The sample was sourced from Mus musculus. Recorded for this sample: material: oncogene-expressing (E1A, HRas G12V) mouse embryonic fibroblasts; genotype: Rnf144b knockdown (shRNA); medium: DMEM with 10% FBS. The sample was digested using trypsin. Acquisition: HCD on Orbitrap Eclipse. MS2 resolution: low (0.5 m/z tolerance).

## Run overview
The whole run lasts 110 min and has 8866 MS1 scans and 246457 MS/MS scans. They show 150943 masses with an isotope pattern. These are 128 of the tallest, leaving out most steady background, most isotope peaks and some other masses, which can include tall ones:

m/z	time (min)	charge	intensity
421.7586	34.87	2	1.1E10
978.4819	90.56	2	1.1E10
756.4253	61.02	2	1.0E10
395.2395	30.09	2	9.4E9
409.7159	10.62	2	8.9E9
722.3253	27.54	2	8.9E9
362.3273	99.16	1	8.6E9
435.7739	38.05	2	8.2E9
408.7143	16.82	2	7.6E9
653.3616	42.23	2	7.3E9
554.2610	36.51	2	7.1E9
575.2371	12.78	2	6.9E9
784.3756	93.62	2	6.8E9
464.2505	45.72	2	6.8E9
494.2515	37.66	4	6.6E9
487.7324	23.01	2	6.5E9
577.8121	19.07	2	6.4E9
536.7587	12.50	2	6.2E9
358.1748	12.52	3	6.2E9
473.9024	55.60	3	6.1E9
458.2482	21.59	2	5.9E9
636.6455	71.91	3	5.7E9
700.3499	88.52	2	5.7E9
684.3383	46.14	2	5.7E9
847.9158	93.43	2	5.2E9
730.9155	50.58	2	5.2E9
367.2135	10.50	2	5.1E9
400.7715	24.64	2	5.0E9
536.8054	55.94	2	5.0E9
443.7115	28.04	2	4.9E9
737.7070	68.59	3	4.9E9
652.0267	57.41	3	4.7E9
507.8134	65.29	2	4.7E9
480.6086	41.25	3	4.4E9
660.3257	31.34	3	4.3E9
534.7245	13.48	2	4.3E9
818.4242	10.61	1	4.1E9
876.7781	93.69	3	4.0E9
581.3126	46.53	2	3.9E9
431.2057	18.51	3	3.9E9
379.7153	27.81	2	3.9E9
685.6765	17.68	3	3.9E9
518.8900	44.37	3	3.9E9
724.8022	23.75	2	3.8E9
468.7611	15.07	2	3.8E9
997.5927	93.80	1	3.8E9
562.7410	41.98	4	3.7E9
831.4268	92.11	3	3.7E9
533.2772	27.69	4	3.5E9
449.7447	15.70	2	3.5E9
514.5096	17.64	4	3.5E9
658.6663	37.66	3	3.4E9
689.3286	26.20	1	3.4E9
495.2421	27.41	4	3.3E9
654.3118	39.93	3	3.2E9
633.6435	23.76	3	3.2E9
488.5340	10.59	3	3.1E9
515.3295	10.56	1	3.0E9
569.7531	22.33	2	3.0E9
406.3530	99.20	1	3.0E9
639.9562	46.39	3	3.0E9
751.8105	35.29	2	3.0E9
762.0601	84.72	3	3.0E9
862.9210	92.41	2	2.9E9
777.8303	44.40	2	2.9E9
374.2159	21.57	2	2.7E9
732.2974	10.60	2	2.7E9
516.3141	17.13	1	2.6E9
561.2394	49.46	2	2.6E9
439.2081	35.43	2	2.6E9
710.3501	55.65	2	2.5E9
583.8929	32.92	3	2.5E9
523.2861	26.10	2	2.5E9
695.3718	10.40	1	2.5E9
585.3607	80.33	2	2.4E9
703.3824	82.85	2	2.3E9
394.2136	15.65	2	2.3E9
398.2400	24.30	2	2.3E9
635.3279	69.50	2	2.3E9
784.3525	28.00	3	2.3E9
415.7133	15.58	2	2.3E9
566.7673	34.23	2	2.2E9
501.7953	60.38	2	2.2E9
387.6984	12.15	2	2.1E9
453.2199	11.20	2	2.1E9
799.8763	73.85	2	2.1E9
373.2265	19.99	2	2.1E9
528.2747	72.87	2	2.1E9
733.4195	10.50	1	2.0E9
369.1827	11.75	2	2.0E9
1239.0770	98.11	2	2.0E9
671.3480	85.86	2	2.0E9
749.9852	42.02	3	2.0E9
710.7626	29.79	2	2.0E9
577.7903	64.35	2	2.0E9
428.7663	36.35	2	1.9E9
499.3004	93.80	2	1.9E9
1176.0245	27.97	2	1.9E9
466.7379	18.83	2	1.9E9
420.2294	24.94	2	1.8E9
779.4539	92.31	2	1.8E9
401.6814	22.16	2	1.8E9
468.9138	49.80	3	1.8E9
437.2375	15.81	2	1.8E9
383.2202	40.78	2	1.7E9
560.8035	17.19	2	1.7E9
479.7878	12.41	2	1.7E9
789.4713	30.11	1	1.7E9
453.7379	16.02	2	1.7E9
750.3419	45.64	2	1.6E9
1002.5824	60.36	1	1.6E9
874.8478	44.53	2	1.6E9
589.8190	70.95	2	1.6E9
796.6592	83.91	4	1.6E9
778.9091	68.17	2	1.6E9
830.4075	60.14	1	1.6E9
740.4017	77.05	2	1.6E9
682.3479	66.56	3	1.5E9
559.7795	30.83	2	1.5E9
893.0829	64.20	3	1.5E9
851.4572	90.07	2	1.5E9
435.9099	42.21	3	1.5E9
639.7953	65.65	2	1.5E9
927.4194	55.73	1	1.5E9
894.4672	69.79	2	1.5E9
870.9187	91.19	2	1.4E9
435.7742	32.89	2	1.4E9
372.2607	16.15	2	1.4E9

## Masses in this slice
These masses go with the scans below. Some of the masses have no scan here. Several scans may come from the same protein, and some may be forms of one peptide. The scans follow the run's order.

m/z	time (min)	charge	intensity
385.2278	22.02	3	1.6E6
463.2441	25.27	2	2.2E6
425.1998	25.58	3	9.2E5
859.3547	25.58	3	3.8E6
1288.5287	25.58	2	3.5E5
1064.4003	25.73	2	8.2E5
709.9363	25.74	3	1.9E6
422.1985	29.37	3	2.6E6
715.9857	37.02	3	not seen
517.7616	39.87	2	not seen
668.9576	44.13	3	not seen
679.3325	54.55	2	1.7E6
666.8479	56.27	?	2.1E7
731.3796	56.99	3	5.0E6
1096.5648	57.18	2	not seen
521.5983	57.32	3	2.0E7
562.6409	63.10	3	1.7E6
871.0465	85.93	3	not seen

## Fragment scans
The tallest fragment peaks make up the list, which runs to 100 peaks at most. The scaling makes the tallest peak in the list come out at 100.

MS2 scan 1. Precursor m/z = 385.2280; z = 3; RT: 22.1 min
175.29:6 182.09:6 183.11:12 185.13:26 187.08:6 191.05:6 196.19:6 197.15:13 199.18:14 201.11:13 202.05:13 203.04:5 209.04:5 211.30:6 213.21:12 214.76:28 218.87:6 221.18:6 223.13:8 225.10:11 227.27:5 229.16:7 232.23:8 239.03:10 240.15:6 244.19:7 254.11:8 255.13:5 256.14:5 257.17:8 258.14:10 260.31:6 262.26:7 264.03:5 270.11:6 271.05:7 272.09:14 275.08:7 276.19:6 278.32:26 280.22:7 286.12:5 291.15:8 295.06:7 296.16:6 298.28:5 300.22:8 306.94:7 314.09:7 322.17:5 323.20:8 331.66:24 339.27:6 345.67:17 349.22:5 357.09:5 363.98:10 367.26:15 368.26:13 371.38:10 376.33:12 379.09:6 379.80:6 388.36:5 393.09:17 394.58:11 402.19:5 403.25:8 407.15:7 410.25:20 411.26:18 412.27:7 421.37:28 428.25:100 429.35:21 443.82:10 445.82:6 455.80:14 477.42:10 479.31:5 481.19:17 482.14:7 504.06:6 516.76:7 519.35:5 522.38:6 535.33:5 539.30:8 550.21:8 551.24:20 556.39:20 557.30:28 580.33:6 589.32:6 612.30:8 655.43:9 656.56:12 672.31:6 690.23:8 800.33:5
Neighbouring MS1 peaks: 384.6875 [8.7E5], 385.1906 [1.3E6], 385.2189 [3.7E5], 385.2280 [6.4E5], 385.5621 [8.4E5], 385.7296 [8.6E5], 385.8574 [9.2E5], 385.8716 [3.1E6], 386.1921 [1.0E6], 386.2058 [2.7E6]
Peak annotations:
| m/z | ion |
|---|---|
| 175.29 | y1 +R |
| 556.39 | y5 |
| 655.43 | y6 +V |
| 421.37 | y8++ +DA |
| 183.11 | b2-NH3 |
| 214.76 | y4++ or b4++ |
| 363.98 | y7++ or b7++ |
| 410.25 | b4-H2O or y4-H2O |
| 428.25 | y4 or b4 |
Proposed peptide: QAIDAVKPGVR
Confidence: very high
Runners-up: -
From: Methionine aminopeptidase 1 (Metap1, Q8BP48)

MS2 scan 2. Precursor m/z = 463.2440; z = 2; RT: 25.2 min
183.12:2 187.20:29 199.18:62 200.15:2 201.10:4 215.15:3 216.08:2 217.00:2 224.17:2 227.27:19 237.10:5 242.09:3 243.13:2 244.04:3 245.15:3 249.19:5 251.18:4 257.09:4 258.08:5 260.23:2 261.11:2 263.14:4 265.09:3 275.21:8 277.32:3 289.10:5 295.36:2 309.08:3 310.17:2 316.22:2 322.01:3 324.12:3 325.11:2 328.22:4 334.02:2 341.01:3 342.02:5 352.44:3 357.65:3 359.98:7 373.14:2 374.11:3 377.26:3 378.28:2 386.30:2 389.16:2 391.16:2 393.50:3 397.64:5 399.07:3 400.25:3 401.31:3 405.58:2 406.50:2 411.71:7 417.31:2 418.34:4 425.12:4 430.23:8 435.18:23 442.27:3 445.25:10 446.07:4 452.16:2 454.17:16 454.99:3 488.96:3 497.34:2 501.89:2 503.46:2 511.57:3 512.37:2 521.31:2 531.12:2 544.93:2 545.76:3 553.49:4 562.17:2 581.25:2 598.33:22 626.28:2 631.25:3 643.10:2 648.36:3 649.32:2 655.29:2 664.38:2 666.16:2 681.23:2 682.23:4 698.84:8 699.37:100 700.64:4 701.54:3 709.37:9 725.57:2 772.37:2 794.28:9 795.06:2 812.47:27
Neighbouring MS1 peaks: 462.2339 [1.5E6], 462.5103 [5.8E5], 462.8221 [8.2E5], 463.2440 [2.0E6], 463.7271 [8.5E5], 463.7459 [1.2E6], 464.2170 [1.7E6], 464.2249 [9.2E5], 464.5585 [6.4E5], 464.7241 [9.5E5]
Peak annotations:
| m/z | ion |
|---|---|
| 275.21 | y2 +QK |
| 435.18 | y3 +C(cam) |
| 598.33 | y4 +Y |
| 699.37 | y5 +T |
| 812.47 | y6 +L |
| 227.27 | b2 +LL |
| 328.22 | b3 +T |
| 581.25 | y4-NH3 |
| 199.18 | a2 |
| 454.17 | precursor-H2O++ |
Proposed peptide: LLTYC(cam)QK
Confidence: very high
Runners-up: -
From: Anaphase-promoting complex subunit 5 (Anapc5, Q8BTZ4)

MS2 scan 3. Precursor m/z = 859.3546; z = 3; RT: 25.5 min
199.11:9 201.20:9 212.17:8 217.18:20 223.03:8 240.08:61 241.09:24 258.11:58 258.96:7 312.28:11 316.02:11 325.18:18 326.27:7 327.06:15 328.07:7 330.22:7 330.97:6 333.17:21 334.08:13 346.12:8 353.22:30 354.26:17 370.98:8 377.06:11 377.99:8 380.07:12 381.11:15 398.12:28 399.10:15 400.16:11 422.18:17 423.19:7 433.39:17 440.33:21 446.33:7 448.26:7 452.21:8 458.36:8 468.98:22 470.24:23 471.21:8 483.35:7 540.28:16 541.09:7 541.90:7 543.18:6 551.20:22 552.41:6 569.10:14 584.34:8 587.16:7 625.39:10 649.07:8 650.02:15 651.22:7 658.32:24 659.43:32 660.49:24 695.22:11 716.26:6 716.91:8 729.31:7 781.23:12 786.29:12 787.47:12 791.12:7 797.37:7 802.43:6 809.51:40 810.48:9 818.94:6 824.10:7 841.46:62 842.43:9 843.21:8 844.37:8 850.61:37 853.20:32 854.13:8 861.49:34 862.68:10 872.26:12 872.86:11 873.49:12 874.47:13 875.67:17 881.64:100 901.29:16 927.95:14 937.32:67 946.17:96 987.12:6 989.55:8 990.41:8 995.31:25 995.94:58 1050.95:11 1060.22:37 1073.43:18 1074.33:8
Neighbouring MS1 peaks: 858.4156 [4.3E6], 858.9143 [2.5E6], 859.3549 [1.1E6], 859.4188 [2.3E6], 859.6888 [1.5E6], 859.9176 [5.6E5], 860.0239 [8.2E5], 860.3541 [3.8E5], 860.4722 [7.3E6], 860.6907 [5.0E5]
Peak annotations:
| m/z | ion |
|---|---|
| 346.12 | y3 +AQK |
| 433.39 | y4 +S |
| 786.29 | y7 +HSE |
| 901.29 | y8 +D |
| 1073.43 | y10 +GD |
| 716.26 | y13++ +DDQ |
| 809.51 | y15++ +GE |
| 853.20 | y16++ +S |
| 881.64 | y17++ +G |
| 946.17 | y18++ +E |
| 995.31 | y19++ +V |
| 1060.22 | y20++ +E |
| 258.11 | b2 +EQ |
| 458.36 | b4 +LS |
| 587.16 | b5 +E |
| 240.08 | b2-H2O |
| 353.22 | b3-H2O |
| 797.37 | b7-H2O |
| 781.23 | y14++ or b15++ |
| 1074.33 | y10 isotope |
Proposed peptide: EQLSEVEGSGEDDQGDDHSESAQK
Confidence: very high
Runners-up: -
From: Ubiquitin carboxyl-terminal hydrolase 4 (Usp4, P35123)

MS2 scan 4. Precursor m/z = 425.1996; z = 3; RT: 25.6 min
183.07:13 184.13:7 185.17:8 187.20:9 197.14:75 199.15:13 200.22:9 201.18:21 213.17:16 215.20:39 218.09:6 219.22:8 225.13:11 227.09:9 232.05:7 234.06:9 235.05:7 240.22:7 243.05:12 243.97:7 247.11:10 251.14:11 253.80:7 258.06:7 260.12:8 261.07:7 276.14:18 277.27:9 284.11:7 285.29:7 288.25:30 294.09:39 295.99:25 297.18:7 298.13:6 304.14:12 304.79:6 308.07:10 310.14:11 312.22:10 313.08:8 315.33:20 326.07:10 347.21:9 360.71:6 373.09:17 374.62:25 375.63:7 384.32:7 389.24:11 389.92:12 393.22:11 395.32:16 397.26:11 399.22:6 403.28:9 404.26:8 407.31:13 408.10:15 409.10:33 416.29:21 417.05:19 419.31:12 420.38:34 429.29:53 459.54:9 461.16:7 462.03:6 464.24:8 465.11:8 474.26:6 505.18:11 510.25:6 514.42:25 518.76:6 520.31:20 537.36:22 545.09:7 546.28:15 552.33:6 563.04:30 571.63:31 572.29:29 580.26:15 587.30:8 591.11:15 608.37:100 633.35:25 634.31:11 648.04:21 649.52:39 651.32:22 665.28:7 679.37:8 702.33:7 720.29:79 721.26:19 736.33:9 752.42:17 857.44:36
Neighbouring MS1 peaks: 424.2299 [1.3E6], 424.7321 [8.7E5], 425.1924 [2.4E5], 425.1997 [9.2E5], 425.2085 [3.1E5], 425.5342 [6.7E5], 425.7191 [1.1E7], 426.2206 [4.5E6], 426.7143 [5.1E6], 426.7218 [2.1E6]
Peak annotations:
| m/z | ion |
|---|---|
| 288.25 | y2 +LR |
| 546.28 | y4 +EE |
| 633.35 | y5 +S |
| 720.29 | y6 +S |
| 360.71 | y6++ |
| 857.44 | y7 +H |
| 514.42 | y9++ +GL |
| 571.63 | y10++ +D |
| 247.11 | b2 +MD |
| 304.14 | b3 +G |
| 702.33 | y6-H2O |
| 276.14 | a3 |
| 389.24 | a4 |
| 420.38 | b8-H2O++ or y7-H2O++ |
| 429.29 | y7++ or b8++ |
| 634.31 | y5 isotope |
| 721.26 | y6 isotope |
Proposed peptide: MDGLHSSEELR
Confidence: very high
Runners-up: -
From: Histone-lysine N-methyltransferase SETD2 (Setd2, E9Q5F9)

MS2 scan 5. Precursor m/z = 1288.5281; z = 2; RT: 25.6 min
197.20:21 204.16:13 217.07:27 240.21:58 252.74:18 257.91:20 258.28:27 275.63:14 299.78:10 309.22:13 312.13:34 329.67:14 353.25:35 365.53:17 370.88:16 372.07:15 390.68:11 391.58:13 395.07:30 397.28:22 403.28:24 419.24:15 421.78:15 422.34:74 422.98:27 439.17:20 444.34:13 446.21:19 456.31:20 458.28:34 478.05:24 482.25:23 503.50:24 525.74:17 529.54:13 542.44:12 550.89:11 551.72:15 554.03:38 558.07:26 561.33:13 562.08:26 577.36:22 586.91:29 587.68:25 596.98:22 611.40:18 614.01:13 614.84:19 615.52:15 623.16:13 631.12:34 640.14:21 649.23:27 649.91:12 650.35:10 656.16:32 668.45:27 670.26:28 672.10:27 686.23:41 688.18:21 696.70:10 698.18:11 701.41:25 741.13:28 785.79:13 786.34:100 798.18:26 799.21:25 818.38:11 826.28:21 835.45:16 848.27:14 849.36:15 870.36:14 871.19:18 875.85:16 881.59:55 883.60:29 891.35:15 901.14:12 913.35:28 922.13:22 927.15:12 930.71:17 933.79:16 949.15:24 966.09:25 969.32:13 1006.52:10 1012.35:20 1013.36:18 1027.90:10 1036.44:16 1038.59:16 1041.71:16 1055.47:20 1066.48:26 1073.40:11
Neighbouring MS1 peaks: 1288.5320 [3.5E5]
The same neutral mass as scan 3, at another charge and at about the same time. Shared peaks include that scan's b2, b4, y7, y8, y10 and y17++.
Peak annotations:
| m/z | ion |
|---|---|
| 562.08 | y5 |
| 649.23 | y6 +S |
| 786.34 | y7 +H |
| 901.14 | y8 +D |
| 1073.40 | y10 +GD |
| 881.59 | y17++ |
| 257.91 | b2 +EQ |
| 458.28 | b4 +LS |
| 686.23 | b6 +EV |
| 240.21 | b2-H2O |
| 353.25 | b3-H2O |
| 798.18 | b7-NH3 |
Proposed peptide: EQLSEVEGSGEDDQGDDHSESAQK
Confidence: very high
Runners-up: -
From: Ubiquitin carboxyl-terminal hydrolase 4 (Usp4, P35123)

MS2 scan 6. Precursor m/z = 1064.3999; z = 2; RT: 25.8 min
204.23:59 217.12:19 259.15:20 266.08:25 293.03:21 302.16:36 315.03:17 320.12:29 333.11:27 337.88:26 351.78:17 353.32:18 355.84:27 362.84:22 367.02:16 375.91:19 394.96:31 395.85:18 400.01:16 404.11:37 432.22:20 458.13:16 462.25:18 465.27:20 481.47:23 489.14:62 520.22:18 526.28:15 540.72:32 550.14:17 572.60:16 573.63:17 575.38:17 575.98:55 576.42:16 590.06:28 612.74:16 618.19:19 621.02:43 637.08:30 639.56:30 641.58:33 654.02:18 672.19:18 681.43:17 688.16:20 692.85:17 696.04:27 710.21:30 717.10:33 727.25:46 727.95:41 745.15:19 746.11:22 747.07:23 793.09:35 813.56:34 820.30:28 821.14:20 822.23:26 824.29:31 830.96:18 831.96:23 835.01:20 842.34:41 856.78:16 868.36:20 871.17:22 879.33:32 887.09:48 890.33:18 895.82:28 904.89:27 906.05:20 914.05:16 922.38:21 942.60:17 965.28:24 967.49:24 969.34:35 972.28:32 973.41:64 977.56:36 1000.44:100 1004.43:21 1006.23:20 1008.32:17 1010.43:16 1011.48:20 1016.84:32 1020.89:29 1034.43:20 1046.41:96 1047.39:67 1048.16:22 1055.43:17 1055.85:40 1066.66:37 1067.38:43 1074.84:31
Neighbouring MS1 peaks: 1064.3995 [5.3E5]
Peak annotations:
| m/z | ion |
|---|---|
| 204.23 | y2 +GK |
| 333.11 | y3 +E |
| 462.25 | y4 +E |
| 727.25 | y6 +HQ |
| 842.34 | y7 +D |
| 973.41 | y8 +M |
| 977.56 | y16++ |
| 320.12 | b3-H2O |
| 879.33 | b8-H2O |
| 1008.32 | b9-H2O |
| 1055.43 | precursor-H2O++ |
Proposed peptide: SSYEGDEEEEMDHQEEGK
Confidence: very high
Runners-up: -
From: Ubiquitin carboxyl-terminal hydrolase 4 (Usp4, P35123)

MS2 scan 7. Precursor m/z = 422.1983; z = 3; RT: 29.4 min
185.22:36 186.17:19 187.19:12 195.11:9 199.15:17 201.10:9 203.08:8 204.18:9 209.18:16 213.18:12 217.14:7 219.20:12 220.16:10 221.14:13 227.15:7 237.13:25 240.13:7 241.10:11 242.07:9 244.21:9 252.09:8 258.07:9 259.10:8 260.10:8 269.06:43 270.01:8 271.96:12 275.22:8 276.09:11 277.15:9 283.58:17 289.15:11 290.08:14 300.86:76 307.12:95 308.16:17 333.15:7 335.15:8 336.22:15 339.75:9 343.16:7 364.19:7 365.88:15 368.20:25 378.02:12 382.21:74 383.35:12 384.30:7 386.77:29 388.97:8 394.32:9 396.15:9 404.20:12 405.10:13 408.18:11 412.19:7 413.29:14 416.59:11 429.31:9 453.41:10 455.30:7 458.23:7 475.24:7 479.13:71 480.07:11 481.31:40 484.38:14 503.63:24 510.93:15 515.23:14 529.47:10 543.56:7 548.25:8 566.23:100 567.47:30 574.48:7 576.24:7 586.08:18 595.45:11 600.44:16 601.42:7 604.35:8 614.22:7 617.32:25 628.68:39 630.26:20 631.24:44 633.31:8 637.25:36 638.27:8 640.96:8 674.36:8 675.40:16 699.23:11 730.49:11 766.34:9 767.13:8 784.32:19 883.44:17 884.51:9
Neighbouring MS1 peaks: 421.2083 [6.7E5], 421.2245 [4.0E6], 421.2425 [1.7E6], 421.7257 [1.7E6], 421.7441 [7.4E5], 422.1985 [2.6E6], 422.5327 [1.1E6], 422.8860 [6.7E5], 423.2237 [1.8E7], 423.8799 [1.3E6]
Peak annotations:
| m/z | ion |
|---|---|
| 307.12 | y2 +C(cam)K |
| 479.13 | y4 +GD |
| 240.13 | y4++ |
| 566.23 | y5 +S |
| 283.58 | y5++ |
| 637.25 | y6 +A |
| 784.32 | y7 +F |
| 883.44 | y8 +V |
| 510.93 | y9++ +H |
| 576.24 | y10++ +M |
| 382.21 | b3 +LMH |
| 481.31 | b4 +V |
| 241.10 | b4++ |
| 289.15 | y2-H2O |
| 290.08 | y2-NH3 |
| 404.20 | y3-H2O |
| 405.10 | y3-NH3 |
| 548.25 | y5-H2O |
| 227.15 | b2-H2O |
| 364.19 | b3-H2O |
| 217.14 | a2 |
| 383.35 | b3 isotope |
| 480.07 | y4 isotope |
| 638.27 | y6 isotope |
| 884.51 | y8 isotope |
Proposed peptide: LMHVFASGDC(cam)K
Confidence: very high
Runners-up: -
From: Gem-associated protein 6 (Gemin6, Q9CX53)

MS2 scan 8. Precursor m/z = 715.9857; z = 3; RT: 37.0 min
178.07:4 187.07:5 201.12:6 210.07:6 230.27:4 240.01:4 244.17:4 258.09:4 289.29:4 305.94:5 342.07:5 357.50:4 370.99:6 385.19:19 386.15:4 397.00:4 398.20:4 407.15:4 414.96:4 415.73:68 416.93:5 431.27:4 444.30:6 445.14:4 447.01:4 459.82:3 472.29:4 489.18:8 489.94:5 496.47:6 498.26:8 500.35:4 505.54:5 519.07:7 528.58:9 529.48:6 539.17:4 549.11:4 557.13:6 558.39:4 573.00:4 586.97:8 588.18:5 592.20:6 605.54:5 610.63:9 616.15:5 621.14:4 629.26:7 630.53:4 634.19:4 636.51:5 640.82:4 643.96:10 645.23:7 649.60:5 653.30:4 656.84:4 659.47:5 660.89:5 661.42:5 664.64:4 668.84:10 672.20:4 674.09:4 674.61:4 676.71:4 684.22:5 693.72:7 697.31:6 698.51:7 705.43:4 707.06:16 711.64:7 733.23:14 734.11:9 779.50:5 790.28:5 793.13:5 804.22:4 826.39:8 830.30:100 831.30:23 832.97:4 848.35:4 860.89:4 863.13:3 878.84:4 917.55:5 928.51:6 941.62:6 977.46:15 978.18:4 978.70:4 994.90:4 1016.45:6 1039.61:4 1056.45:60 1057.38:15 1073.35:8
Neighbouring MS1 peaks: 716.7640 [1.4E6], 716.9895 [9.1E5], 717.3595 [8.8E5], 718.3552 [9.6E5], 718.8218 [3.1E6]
Peak annotations:
| m/z | ion |
|---|---|
| 472.29 | y3 +C(cam)HR |
| 733.23 | y5 +C(cam)T |
| 830.30 | y6 +P |
| 415.73 | y6++ |
| 977.46 | y7 +F |
| 489.18 | y7++ |
| 385.19 | b3 +RVE |
| 697.31 | b6 +PQS |
| 826.39 | b7 +E |
| 1056.45 | b9 +DD |
| 528.58 | b9++ |
| 707.06 | b12++ +LFP |
| 386.15 | b3 isotope |
| 831.30 | y6 isotope |
| 1057.38 | b9 isotope |
Proposed peptide: RVEPQSEDDLFPC(cam)TC(cam)HR
Confidence: very high
Runners-up: -
From: Protein O-glucosyltransferase 2 (Poglut2, Q9JHP7)

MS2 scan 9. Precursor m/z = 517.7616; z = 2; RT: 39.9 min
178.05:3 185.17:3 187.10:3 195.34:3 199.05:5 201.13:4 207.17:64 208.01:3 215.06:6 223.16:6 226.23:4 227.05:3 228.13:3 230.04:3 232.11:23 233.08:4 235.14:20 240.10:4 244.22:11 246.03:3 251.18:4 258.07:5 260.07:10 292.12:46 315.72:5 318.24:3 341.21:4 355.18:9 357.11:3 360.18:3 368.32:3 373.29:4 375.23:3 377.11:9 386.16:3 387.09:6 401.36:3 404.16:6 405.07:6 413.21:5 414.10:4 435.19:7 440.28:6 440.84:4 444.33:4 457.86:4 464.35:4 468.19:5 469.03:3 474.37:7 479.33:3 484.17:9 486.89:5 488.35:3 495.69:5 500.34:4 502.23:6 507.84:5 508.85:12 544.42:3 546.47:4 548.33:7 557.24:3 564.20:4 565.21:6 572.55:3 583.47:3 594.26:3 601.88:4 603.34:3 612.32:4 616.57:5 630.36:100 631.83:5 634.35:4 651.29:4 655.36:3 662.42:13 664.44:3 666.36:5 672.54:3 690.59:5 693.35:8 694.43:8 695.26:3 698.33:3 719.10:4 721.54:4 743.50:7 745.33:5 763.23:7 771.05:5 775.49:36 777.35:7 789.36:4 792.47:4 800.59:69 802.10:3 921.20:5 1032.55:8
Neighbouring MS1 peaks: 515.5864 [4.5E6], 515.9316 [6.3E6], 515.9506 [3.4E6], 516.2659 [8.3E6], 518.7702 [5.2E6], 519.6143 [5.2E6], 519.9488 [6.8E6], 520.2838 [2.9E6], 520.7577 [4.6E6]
Peak annotations:
| m/z | ion |
|---|---|
| 404.16 | y3 +QEK |
| 630.36 | y5 +PE |
| 743.50 | y6 +L |
| 800.59 | y7 +G |
| 235.14 | b2 +SF |
| 292.12 | b3 +G |
| 502.23 | b5 +LP |
| 612.32 | y5-H2O |
| 484.17 | b5-H2O |
| 207.17 | a2 |
| 508.85 | precursor-H2O++ |
Proposed peptide: SFGLPEQEK
Confidence: very high
Runners-up: -
From: TBC1 domain family member 8B (Tbc1d8b, A3KGB4)

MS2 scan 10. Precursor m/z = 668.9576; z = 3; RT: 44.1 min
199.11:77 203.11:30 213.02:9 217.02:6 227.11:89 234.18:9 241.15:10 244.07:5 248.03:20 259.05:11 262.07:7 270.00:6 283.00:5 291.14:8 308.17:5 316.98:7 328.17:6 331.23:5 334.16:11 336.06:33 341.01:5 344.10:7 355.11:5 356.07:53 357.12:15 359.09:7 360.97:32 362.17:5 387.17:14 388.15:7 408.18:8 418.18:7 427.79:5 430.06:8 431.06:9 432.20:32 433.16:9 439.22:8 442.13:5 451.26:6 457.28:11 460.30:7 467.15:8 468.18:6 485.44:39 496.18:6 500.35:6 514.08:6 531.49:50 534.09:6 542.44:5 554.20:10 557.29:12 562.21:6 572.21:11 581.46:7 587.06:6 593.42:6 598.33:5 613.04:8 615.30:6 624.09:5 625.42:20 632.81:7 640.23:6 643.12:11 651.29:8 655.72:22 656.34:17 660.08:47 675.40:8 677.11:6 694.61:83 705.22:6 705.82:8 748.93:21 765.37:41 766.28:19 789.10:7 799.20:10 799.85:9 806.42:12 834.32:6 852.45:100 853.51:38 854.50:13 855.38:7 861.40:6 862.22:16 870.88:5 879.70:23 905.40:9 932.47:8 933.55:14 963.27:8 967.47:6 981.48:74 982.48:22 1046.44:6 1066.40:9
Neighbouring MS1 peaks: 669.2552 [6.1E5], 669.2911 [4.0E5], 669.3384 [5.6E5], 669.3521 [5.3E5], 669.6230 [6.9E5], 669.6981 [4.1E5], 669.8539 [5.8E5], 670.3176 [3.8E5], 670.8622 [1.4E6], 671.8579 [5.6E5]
Peak annotations:
| m/z | ion |
|---|---|
| 387.17 | y3 +PDR |
| 500.35 | y4 +I |
| 557.29 | y5 +G |
| 694.61 | y6 +H |
| 967.47 | y8 +IC(cam) |
| 1066.40 | y9 +V |
| 598.33 | y10++ +E |
| 655.72 | y11++ +N(deam) |
| 705.82 | y12++ +V |
| 748.93 | y13++ +S |
| 799.85 | y14++ +T |
| 879.70 | y15++ +C(cam) |
| 248.03 | b2 +SC(cam) |
| 408.18 | b3 +C(cam) |
Proposed peptide: SC(cam)C(cam)TSVN(deam)EVIC(cam)HGIPDR
Confidence: high
Runners-up: -
From: Methionine aminopeptidase 1 (Metap1, Q8BP48)

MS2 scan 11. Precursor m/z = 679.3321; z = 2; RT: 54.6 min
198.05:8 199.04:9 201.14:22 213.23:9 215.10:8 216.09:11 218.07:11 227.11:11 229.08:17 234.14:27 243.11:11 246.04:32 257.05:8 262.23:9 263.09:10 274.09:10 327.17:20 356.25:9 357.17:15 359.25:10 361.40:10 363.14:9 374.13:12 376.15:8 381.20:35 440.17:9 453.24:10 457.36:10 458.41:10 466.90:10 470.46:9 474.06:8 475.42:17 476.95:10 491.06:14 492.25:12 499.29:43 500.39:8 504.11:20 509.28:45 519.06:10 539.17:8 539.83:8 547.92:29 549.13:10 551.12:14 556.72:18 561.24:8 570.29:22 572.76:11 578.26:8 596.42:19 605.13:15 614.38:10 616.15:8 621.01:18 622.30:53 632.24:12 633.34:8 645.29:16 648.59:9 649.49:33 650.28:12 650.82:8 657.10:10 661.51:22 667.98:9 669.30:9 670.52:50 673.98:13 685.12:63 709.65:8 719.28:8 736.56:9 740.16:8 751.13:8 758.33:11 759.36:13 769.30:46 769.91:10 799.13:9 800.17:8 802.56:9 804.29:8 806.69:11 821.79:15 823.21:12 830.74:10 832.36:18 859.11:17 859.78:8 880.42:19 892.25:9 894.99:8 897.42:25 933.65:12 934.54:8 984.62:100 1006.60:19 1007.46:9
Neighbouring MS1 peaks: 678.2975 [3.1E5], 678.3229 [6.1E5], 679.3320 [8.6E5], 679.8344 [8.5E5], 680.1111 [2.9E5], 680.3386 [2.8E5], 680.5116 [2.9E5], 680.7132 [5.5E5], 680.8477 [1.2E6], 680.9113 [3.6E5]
Peak annotations:
| m/z | ion |
|---|---|
| 234.14 | y2 +SK |
| 381.20 | y3 +F |
| 509.28 | y4 +Q |
| 622.30 | y5 +I |
| 769.30 | y6 +F |
| 897.42 | y7 +Q |
| 984.62 | y8 +S |
| 246.04 | b2 +MN |
| 374.13 | b3 +Q |
| 216.09 | y2-H2O |
| 363.14 | y3-H2O |
| 376.15 | y6-H2O++ |
| 880.42 | y7-NH3 |
| 229.08 | b2-NH3 |
| 357.17 | b3-NH3 |
| 719.28 | b6-NH3 |
| 832.36 | b7-NH3 |
| 218.07 | a2 |
| 561.24 | a5 |
| 670.52 | precursor-H2O++ |
Proposed peptide: MNQSQFIQFSK
Confidence: very high
Runners-up: -
From: TBC1 domain family member 8B (Tbc1d8b, A3KGB4)

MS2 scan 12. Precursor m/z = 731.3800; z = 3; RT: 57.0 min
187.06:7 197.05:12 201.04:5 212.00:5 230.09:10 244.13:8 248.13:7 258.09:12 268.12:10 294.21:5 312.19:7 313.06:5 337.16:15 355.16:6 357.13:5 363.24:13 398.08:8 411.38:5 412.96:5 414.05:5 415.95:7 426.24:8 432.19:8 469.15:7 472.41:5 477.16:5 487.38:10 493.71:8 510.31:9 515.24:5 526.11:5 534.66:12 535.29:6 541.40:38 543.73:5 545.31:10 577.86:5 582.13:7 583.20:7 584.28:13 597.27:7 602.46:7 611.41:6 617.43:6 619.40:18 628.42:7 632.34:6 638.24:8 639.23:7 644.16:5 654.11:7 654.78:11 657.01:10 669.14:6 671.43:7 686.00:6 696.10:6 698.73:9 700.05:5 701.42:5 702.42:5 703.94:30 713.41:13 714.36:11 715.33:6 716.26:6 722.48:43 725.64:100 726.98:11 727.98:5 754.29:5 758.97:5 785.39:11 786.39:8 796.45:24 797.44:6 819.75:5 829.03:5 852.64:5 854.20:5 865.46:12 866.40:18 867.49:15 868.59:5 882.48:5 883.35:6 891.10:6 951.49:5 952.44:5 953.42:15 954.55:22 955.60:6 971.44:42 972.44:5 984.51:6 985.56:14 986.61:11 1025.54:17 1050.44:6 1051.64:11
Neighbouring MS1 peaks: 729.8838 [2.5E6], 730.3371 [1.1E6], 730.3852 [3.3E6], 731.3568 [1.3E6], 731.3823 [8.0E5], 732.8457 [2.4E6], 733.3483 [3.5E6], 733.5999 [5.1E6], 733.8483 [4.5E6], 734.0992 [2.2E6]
Peak annotations:
| m/z | ion |
|---|---|
| 248.13 | y2 +TK |
| 541.40 | y5 +PPV |
| 628.42 | y6 +S |
| 363.24 | y7++ +P |
| 796.45 | y8 +A |
| 867.49 | y9 +A |
| 954.55 | y10 +S |
| 1025.54 | y11 +A |
| 187.06 | b2 +DA |
| 258.09 | b3 +A |
| 971.44 | b11 |
| 534.66 | b12++ +P |
| 584.28 | b13++ +V |
| 698.73 | b16++ +ASA |
| 426.24 | y4-H2O |
| 398.08 | b5-H2O |
| 597.27 | b7-H2O |
| 883.35 | b10-NH3 |
| 953.42 | b11-H2O |
| 1050.44 | b12-H2O |
| 230.09 | a3 |
| 797.44 | y8 isotope |
| 868.59 | y9 isotope |
| 955.60 | y10 isotope |
| 972.44 | b11 isotope |
Proposed peptide: DAAGTAQVDAAPVASAAPSPPVTK
Confidence: very high
Runners-up: -
From: a variant or close relative of Tubulin-specific chaperone C (Tbcc, Q8VCN9)

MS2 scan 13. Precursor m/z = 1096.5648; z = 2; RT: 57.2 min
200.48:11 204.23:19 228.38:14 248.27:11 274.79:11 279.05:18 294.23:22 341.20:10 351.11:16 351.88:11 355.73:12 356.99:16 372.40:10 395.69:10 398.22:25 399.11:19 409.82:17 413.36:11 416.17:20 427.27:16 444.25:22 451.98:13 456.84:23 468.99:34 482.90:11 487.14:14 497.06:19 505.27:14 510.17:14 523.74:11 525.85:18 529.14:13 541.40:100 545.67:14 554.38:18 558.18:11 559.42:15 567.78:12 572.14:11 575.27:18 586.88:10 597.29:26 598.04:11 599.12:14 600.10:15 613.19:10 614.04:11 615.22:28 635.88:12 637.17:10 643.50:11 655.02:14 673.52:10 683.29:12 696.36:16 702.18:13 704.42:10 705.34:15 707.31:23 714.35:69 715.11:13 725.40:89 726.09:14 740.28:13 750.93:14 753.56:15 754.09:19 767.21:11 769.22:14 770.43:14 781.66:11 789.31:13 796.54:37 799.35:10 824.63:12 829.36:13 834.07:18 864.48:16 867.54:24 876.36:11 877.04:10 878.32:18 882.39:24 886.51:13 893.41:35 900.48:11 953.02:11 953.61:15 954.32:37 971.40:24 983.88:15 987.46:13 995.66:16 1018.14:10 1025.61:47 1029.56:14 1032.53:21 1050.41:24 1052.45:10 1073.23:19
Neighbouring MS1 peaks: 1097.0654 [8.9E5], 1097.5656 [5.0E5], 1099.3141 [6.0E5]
Same neutral mass as scan 12, at another charge and at about the same time. The peaks in common include that scan's b11, y2, y5, y8, y9 and y11.
Peak annotations:
| m/z | ion |
|---|---|
| 248.27 | y2 +TK |
| 444.25 | y4 +PV |
| 541.40 | y5 +P |
| 725.40 | y7 +PS |
| 796.54 | y8 +A |
| 867.54 | y9 +A |
| 1025.61 | y11 +AS |
| 416.17 | b5 |
| 487.14 | b6 +A |
| 615.22 | b7 +Q |
| 714.35 | b8 +V |
| 829.36 | b9 +D |
| 900.48 | b10 +A |
| 971.40 | b11 +A |
| 427.27 | y4-NH3 |
| 398.22 | b5-H2O |
| 597.29 | b7-H2O |
| 696.36 | b8-H2O |
| 882.39 | b10-H2O |
| 954.32 | b11-NH3 or y10 |
Proposed peptide: DAAGTAQVDAAPVASAAPSPPVTK
Confidence: very high
Runners-up: -
From: a variant or close relative of Tubulin-specific chaperone C (Tbcc, Q8VCN9)

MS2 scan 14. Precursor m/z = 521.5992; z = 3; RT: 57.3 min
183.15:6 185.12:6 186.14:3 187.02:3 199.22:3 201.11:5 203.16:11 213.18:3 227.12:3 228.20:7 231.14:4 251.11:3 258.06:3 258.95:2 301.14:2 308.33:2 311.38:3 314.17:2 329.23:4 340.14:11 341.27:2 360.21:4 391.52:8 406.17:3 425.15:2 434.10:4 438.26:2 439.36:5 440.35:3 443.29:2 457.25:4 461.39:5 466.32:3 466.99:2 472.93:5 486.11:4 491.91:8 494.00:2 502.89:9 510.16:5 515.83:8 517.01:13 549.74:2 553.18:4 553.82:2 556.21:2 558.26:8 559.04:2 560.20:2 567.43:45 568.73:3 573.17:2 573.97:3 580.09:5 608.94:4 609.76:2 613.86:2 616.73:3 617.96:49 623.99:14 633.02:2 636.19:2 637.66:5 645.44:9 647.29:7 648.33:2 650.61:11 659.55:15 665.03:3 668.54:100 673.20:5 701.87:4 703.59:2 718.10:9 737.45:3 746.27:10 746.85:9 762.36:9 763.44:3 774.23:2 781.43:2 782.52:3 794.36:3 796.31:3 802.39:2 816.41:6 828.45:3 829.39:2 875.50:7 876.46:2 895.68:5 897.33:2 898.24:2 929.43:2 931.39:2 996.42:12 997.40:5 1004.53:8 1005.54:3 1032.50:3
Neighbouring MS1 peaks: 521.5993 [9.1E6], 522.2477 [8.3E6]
Peak annotations:
| m/z | ion |
|---|---|
| 203.16 | y2 +LA |
| 340.14 | y3 +H |
| 439.36 | y4 +V |
| 647.29 | y6 +HA |
| 762.36 | y7 +D |
| 875.50 | y8 +I |
| 438.26 | y8++ |
| 1004.53 | y9 +E |
| 502.89 | y9++ |
| 567.43 | y10++ +E |
| 617.96 | y11++ +T |
| 668.54 | y12++ +T |
| 718.10 | y13++ +V |
| 746.27 | y14++ +G |
| 228.20 | b3 +AGV |
| 329.23 | b4 +T |
| 185.12 | y2-H2O |
| 558.26 | y10-H2O++ |
| 659.55 | y12-H2O++ |
| 491.91 | b14+++ or y14-H2O+++ |
| 648.33 | y6 isotope |
| 763.44 | y7 isotope |
| 876.46 | y8 isotope |
| 1005.54 | y9 isotope |
Proposed peptide: AGVTTEEIDHAVHLA
Confidence: very high
Runners-up: -
From: Methionine aminopeptidase 1 (Metap1, Q8BP48)

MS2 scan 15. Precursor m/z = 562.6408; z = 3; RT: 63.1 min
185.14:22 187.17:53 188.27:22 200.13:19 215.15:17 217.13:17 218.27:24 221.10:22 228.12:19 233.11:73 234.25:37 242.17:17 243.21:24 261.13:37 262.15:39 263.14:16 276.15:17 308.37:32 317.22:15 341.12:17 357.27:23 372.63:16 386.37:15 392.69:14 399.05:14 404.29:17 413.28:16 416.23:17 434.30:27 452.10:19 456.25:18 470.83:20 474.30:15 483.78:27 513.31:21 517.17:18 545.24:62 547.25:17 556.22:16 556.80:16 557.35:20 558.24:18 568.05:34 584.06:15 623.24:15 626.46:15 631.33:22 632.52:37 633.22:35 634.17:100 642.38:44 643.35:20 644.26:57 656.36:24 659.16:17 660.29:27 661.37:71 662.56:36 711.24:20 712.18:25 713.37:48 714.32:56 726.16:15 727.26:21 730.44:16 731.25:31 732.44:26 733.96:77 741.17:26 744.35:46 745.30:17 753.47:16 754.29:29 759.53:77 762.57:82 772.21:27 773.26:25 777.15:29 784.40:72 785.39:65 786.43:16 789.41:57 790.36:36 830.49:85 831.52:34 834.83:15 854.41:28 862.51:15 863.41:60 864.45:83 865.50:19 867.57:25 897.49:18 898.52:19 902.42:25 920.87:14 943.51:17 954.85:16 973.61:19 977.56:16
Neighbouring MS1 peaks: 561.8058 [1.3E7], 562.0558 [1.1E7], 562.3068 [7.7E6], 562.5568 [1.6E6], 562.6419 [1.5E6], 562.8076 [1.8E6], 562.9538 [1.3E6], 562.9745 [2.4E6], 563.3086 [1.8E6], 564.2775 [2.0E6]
Peak annotations:
| m/z | ion |
|---|---|
| 434.30 | y4 |
| 547.25 | y5 +L |
| 661.37 | y6 +N |
| 789.41 | y7 +Q |
| 902.42 | y8 +I |
| 973.61 | y9 +A |
| 744.35 | y14++ |
| 200.13 | b2 +KA |
| 642.38 | b6 |
| 713.37 | b7 +A |
| 357.27 | b7++ |
| 784.40 | b8 +A |
| 392.69 | b8++ |
| 897.49 | b9 +I |
| 416.23 | y4-H2O |
| 513.31 | b5 or b10++ |
| 662.56 | y6 isotope |
| 790.36 | y7 isotope |
Proposed peptide: KAEALEAAIQNLSEAK
Confidence: very high
Runners-up: -
From: Anaphase-promoting complex subunit 5 (Anapc5, Q8BTZ4)

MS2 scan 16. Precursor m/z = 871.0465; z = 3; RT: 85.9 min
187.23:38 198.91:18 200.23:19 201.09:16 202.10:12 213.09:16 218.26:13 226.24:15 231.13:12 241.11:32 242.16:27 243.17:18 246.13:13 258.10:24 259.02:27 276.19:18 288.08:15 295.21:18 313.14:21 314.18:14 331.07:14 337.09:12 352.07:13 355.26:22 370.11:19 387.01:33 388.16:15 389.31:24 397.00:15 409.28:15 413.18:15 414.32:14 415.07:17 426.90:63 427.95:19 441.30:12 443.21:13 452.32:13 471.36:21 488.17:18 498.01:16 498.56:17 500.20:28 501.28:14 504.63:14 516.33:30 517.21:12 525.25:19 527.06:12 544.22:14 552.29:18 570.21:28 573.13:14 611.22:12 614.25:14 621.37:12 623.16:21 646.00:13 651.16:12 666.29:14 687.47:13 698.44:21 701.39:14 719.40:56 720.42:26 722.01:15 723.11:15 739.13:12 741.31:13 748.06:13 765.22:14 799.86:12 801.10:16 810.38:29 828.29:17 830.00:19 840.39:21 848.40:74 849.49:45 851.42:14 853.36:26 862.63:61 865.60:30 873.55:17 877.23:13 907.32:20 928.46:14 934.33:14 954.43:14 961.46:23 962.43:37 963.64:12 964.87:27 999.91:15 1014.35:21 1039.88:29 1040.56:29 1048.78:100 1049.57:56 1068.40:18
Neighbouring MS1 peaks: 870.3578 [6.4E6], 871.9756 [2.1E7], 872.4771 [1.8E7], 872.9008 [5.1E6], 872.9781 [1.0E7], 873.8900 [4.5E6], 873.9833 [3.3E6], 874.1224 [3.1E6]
Peak annotations:
| m/z | ion |
|---|---|
| 276.19 | y2 +EK |
| 389.31 | y3 +L |
| 719.40 | y6 +SQD |
| 848.40 | y7 +E |
| 961.46 | y8 +L |
| 999.91 | y18++ |
| 1048.78 | y19++ +P |
| 516.33 | b5 |
| 741.31 | b8 +PGA |
| 828.29 | b9 +S |
| 701.39 | y6-H2O |
| 241.11 | b2-H2O |
| 810.38 | b9-H2O |
| 231.13 | a2 |
| 517.21 | b5 isotope |
| 720.42 | y6 isotope |
| 849.49 | y7 isotope |
Proposed peptide: EEEGAPGASWAC(cam)GFSNLESQDLEK
Confidence: very high
Runners-up: -
From: Tubulin-specific chaperone C (Tbcc, Q8VCN9)

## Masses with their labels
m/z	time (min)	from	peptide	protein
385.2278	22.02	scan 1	QAIDAVKPGVR	Metap1
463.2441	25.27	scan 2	LLTYC(cam)QK	Anapc5
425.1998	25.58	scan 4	MDGLHSSEELR	Setd2
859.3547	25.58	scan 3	EQLSEVEGSGEDDQGDDHSESAQK	Usp4
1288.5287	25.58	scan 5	EQLSEVEGSGEDDQGDDHSESAQK	Usp4
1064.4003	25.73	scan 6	SSYEGDEEEEMDHQEEGK	Usp4
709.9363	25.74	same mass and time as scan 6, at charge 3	SSYEGDEEEEMDHQEEGK	Usp4
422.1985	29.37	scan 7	LMHVFASGDC(cam)K	Gemin6
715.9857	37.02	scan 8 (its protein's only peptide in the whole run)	RVEPQSEDDLFPC(cam)TC(cam)HR	Poglut2 (rests on one peptide)
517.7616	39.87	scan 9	SFGLPEQEK	Tbc1d8b
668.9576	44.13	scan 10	SC(cam)C(cam)TSVN(deam)EVIC(cam)HGIPDR	Metap1
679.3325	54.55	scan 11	MNQSQFIQFSK	Tbc1d8b
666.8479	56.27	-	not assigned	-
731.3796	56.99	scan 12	DAAGTAQVDAAPVASAAPSPPVTK	a variant or close relative of Tbcc
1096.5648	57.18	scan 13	DAAGTAQVDAAPVASAAPSPPVTK	a variant or close relative of Tbcc
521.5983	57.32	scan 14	AGVTTEEIDHAVHLA	Metap1
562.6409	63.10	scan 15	KAEALEAAIQNLSEAK	Anapc5
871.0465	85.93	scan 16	EEEGAPGASWAC(cam)GFSNLESQDLEK	Tbcc

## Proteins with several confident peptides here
- Scans 1, 10 and 14: 3 peptides of Methionine aminopeptidase 1 (Metap1, Q8BP48). These scans cover residues 159-173, 192-208 and 258-268 of its 386 residues.
- Scans 2 and 15: 2 peptides of Anaphase-promoting complex subunit 5 (Anapc5, Q8BTZ4). These scans cover residues 552-558 and 668-683 of its 740 residues.
- Scans 3, 5 and 6: 2 peptides of Ubiquitin carboxyl-terminal hydrolase 4 (Usp4, P35123). These scans cover residues 654-695 of its 962 residues.
- Scans 9 and 11: 2 peptides of TBC1 domain family member 8B (Tbc1d8b, A3KGB4). These scans cover residues 150-158 and 986-996 of its 1114 residues.
- Scans 12, 13 and 16: 2 peptides of Tubulin-specific chaperone C (Tbcc, Q8VCN9) or of its close relatives.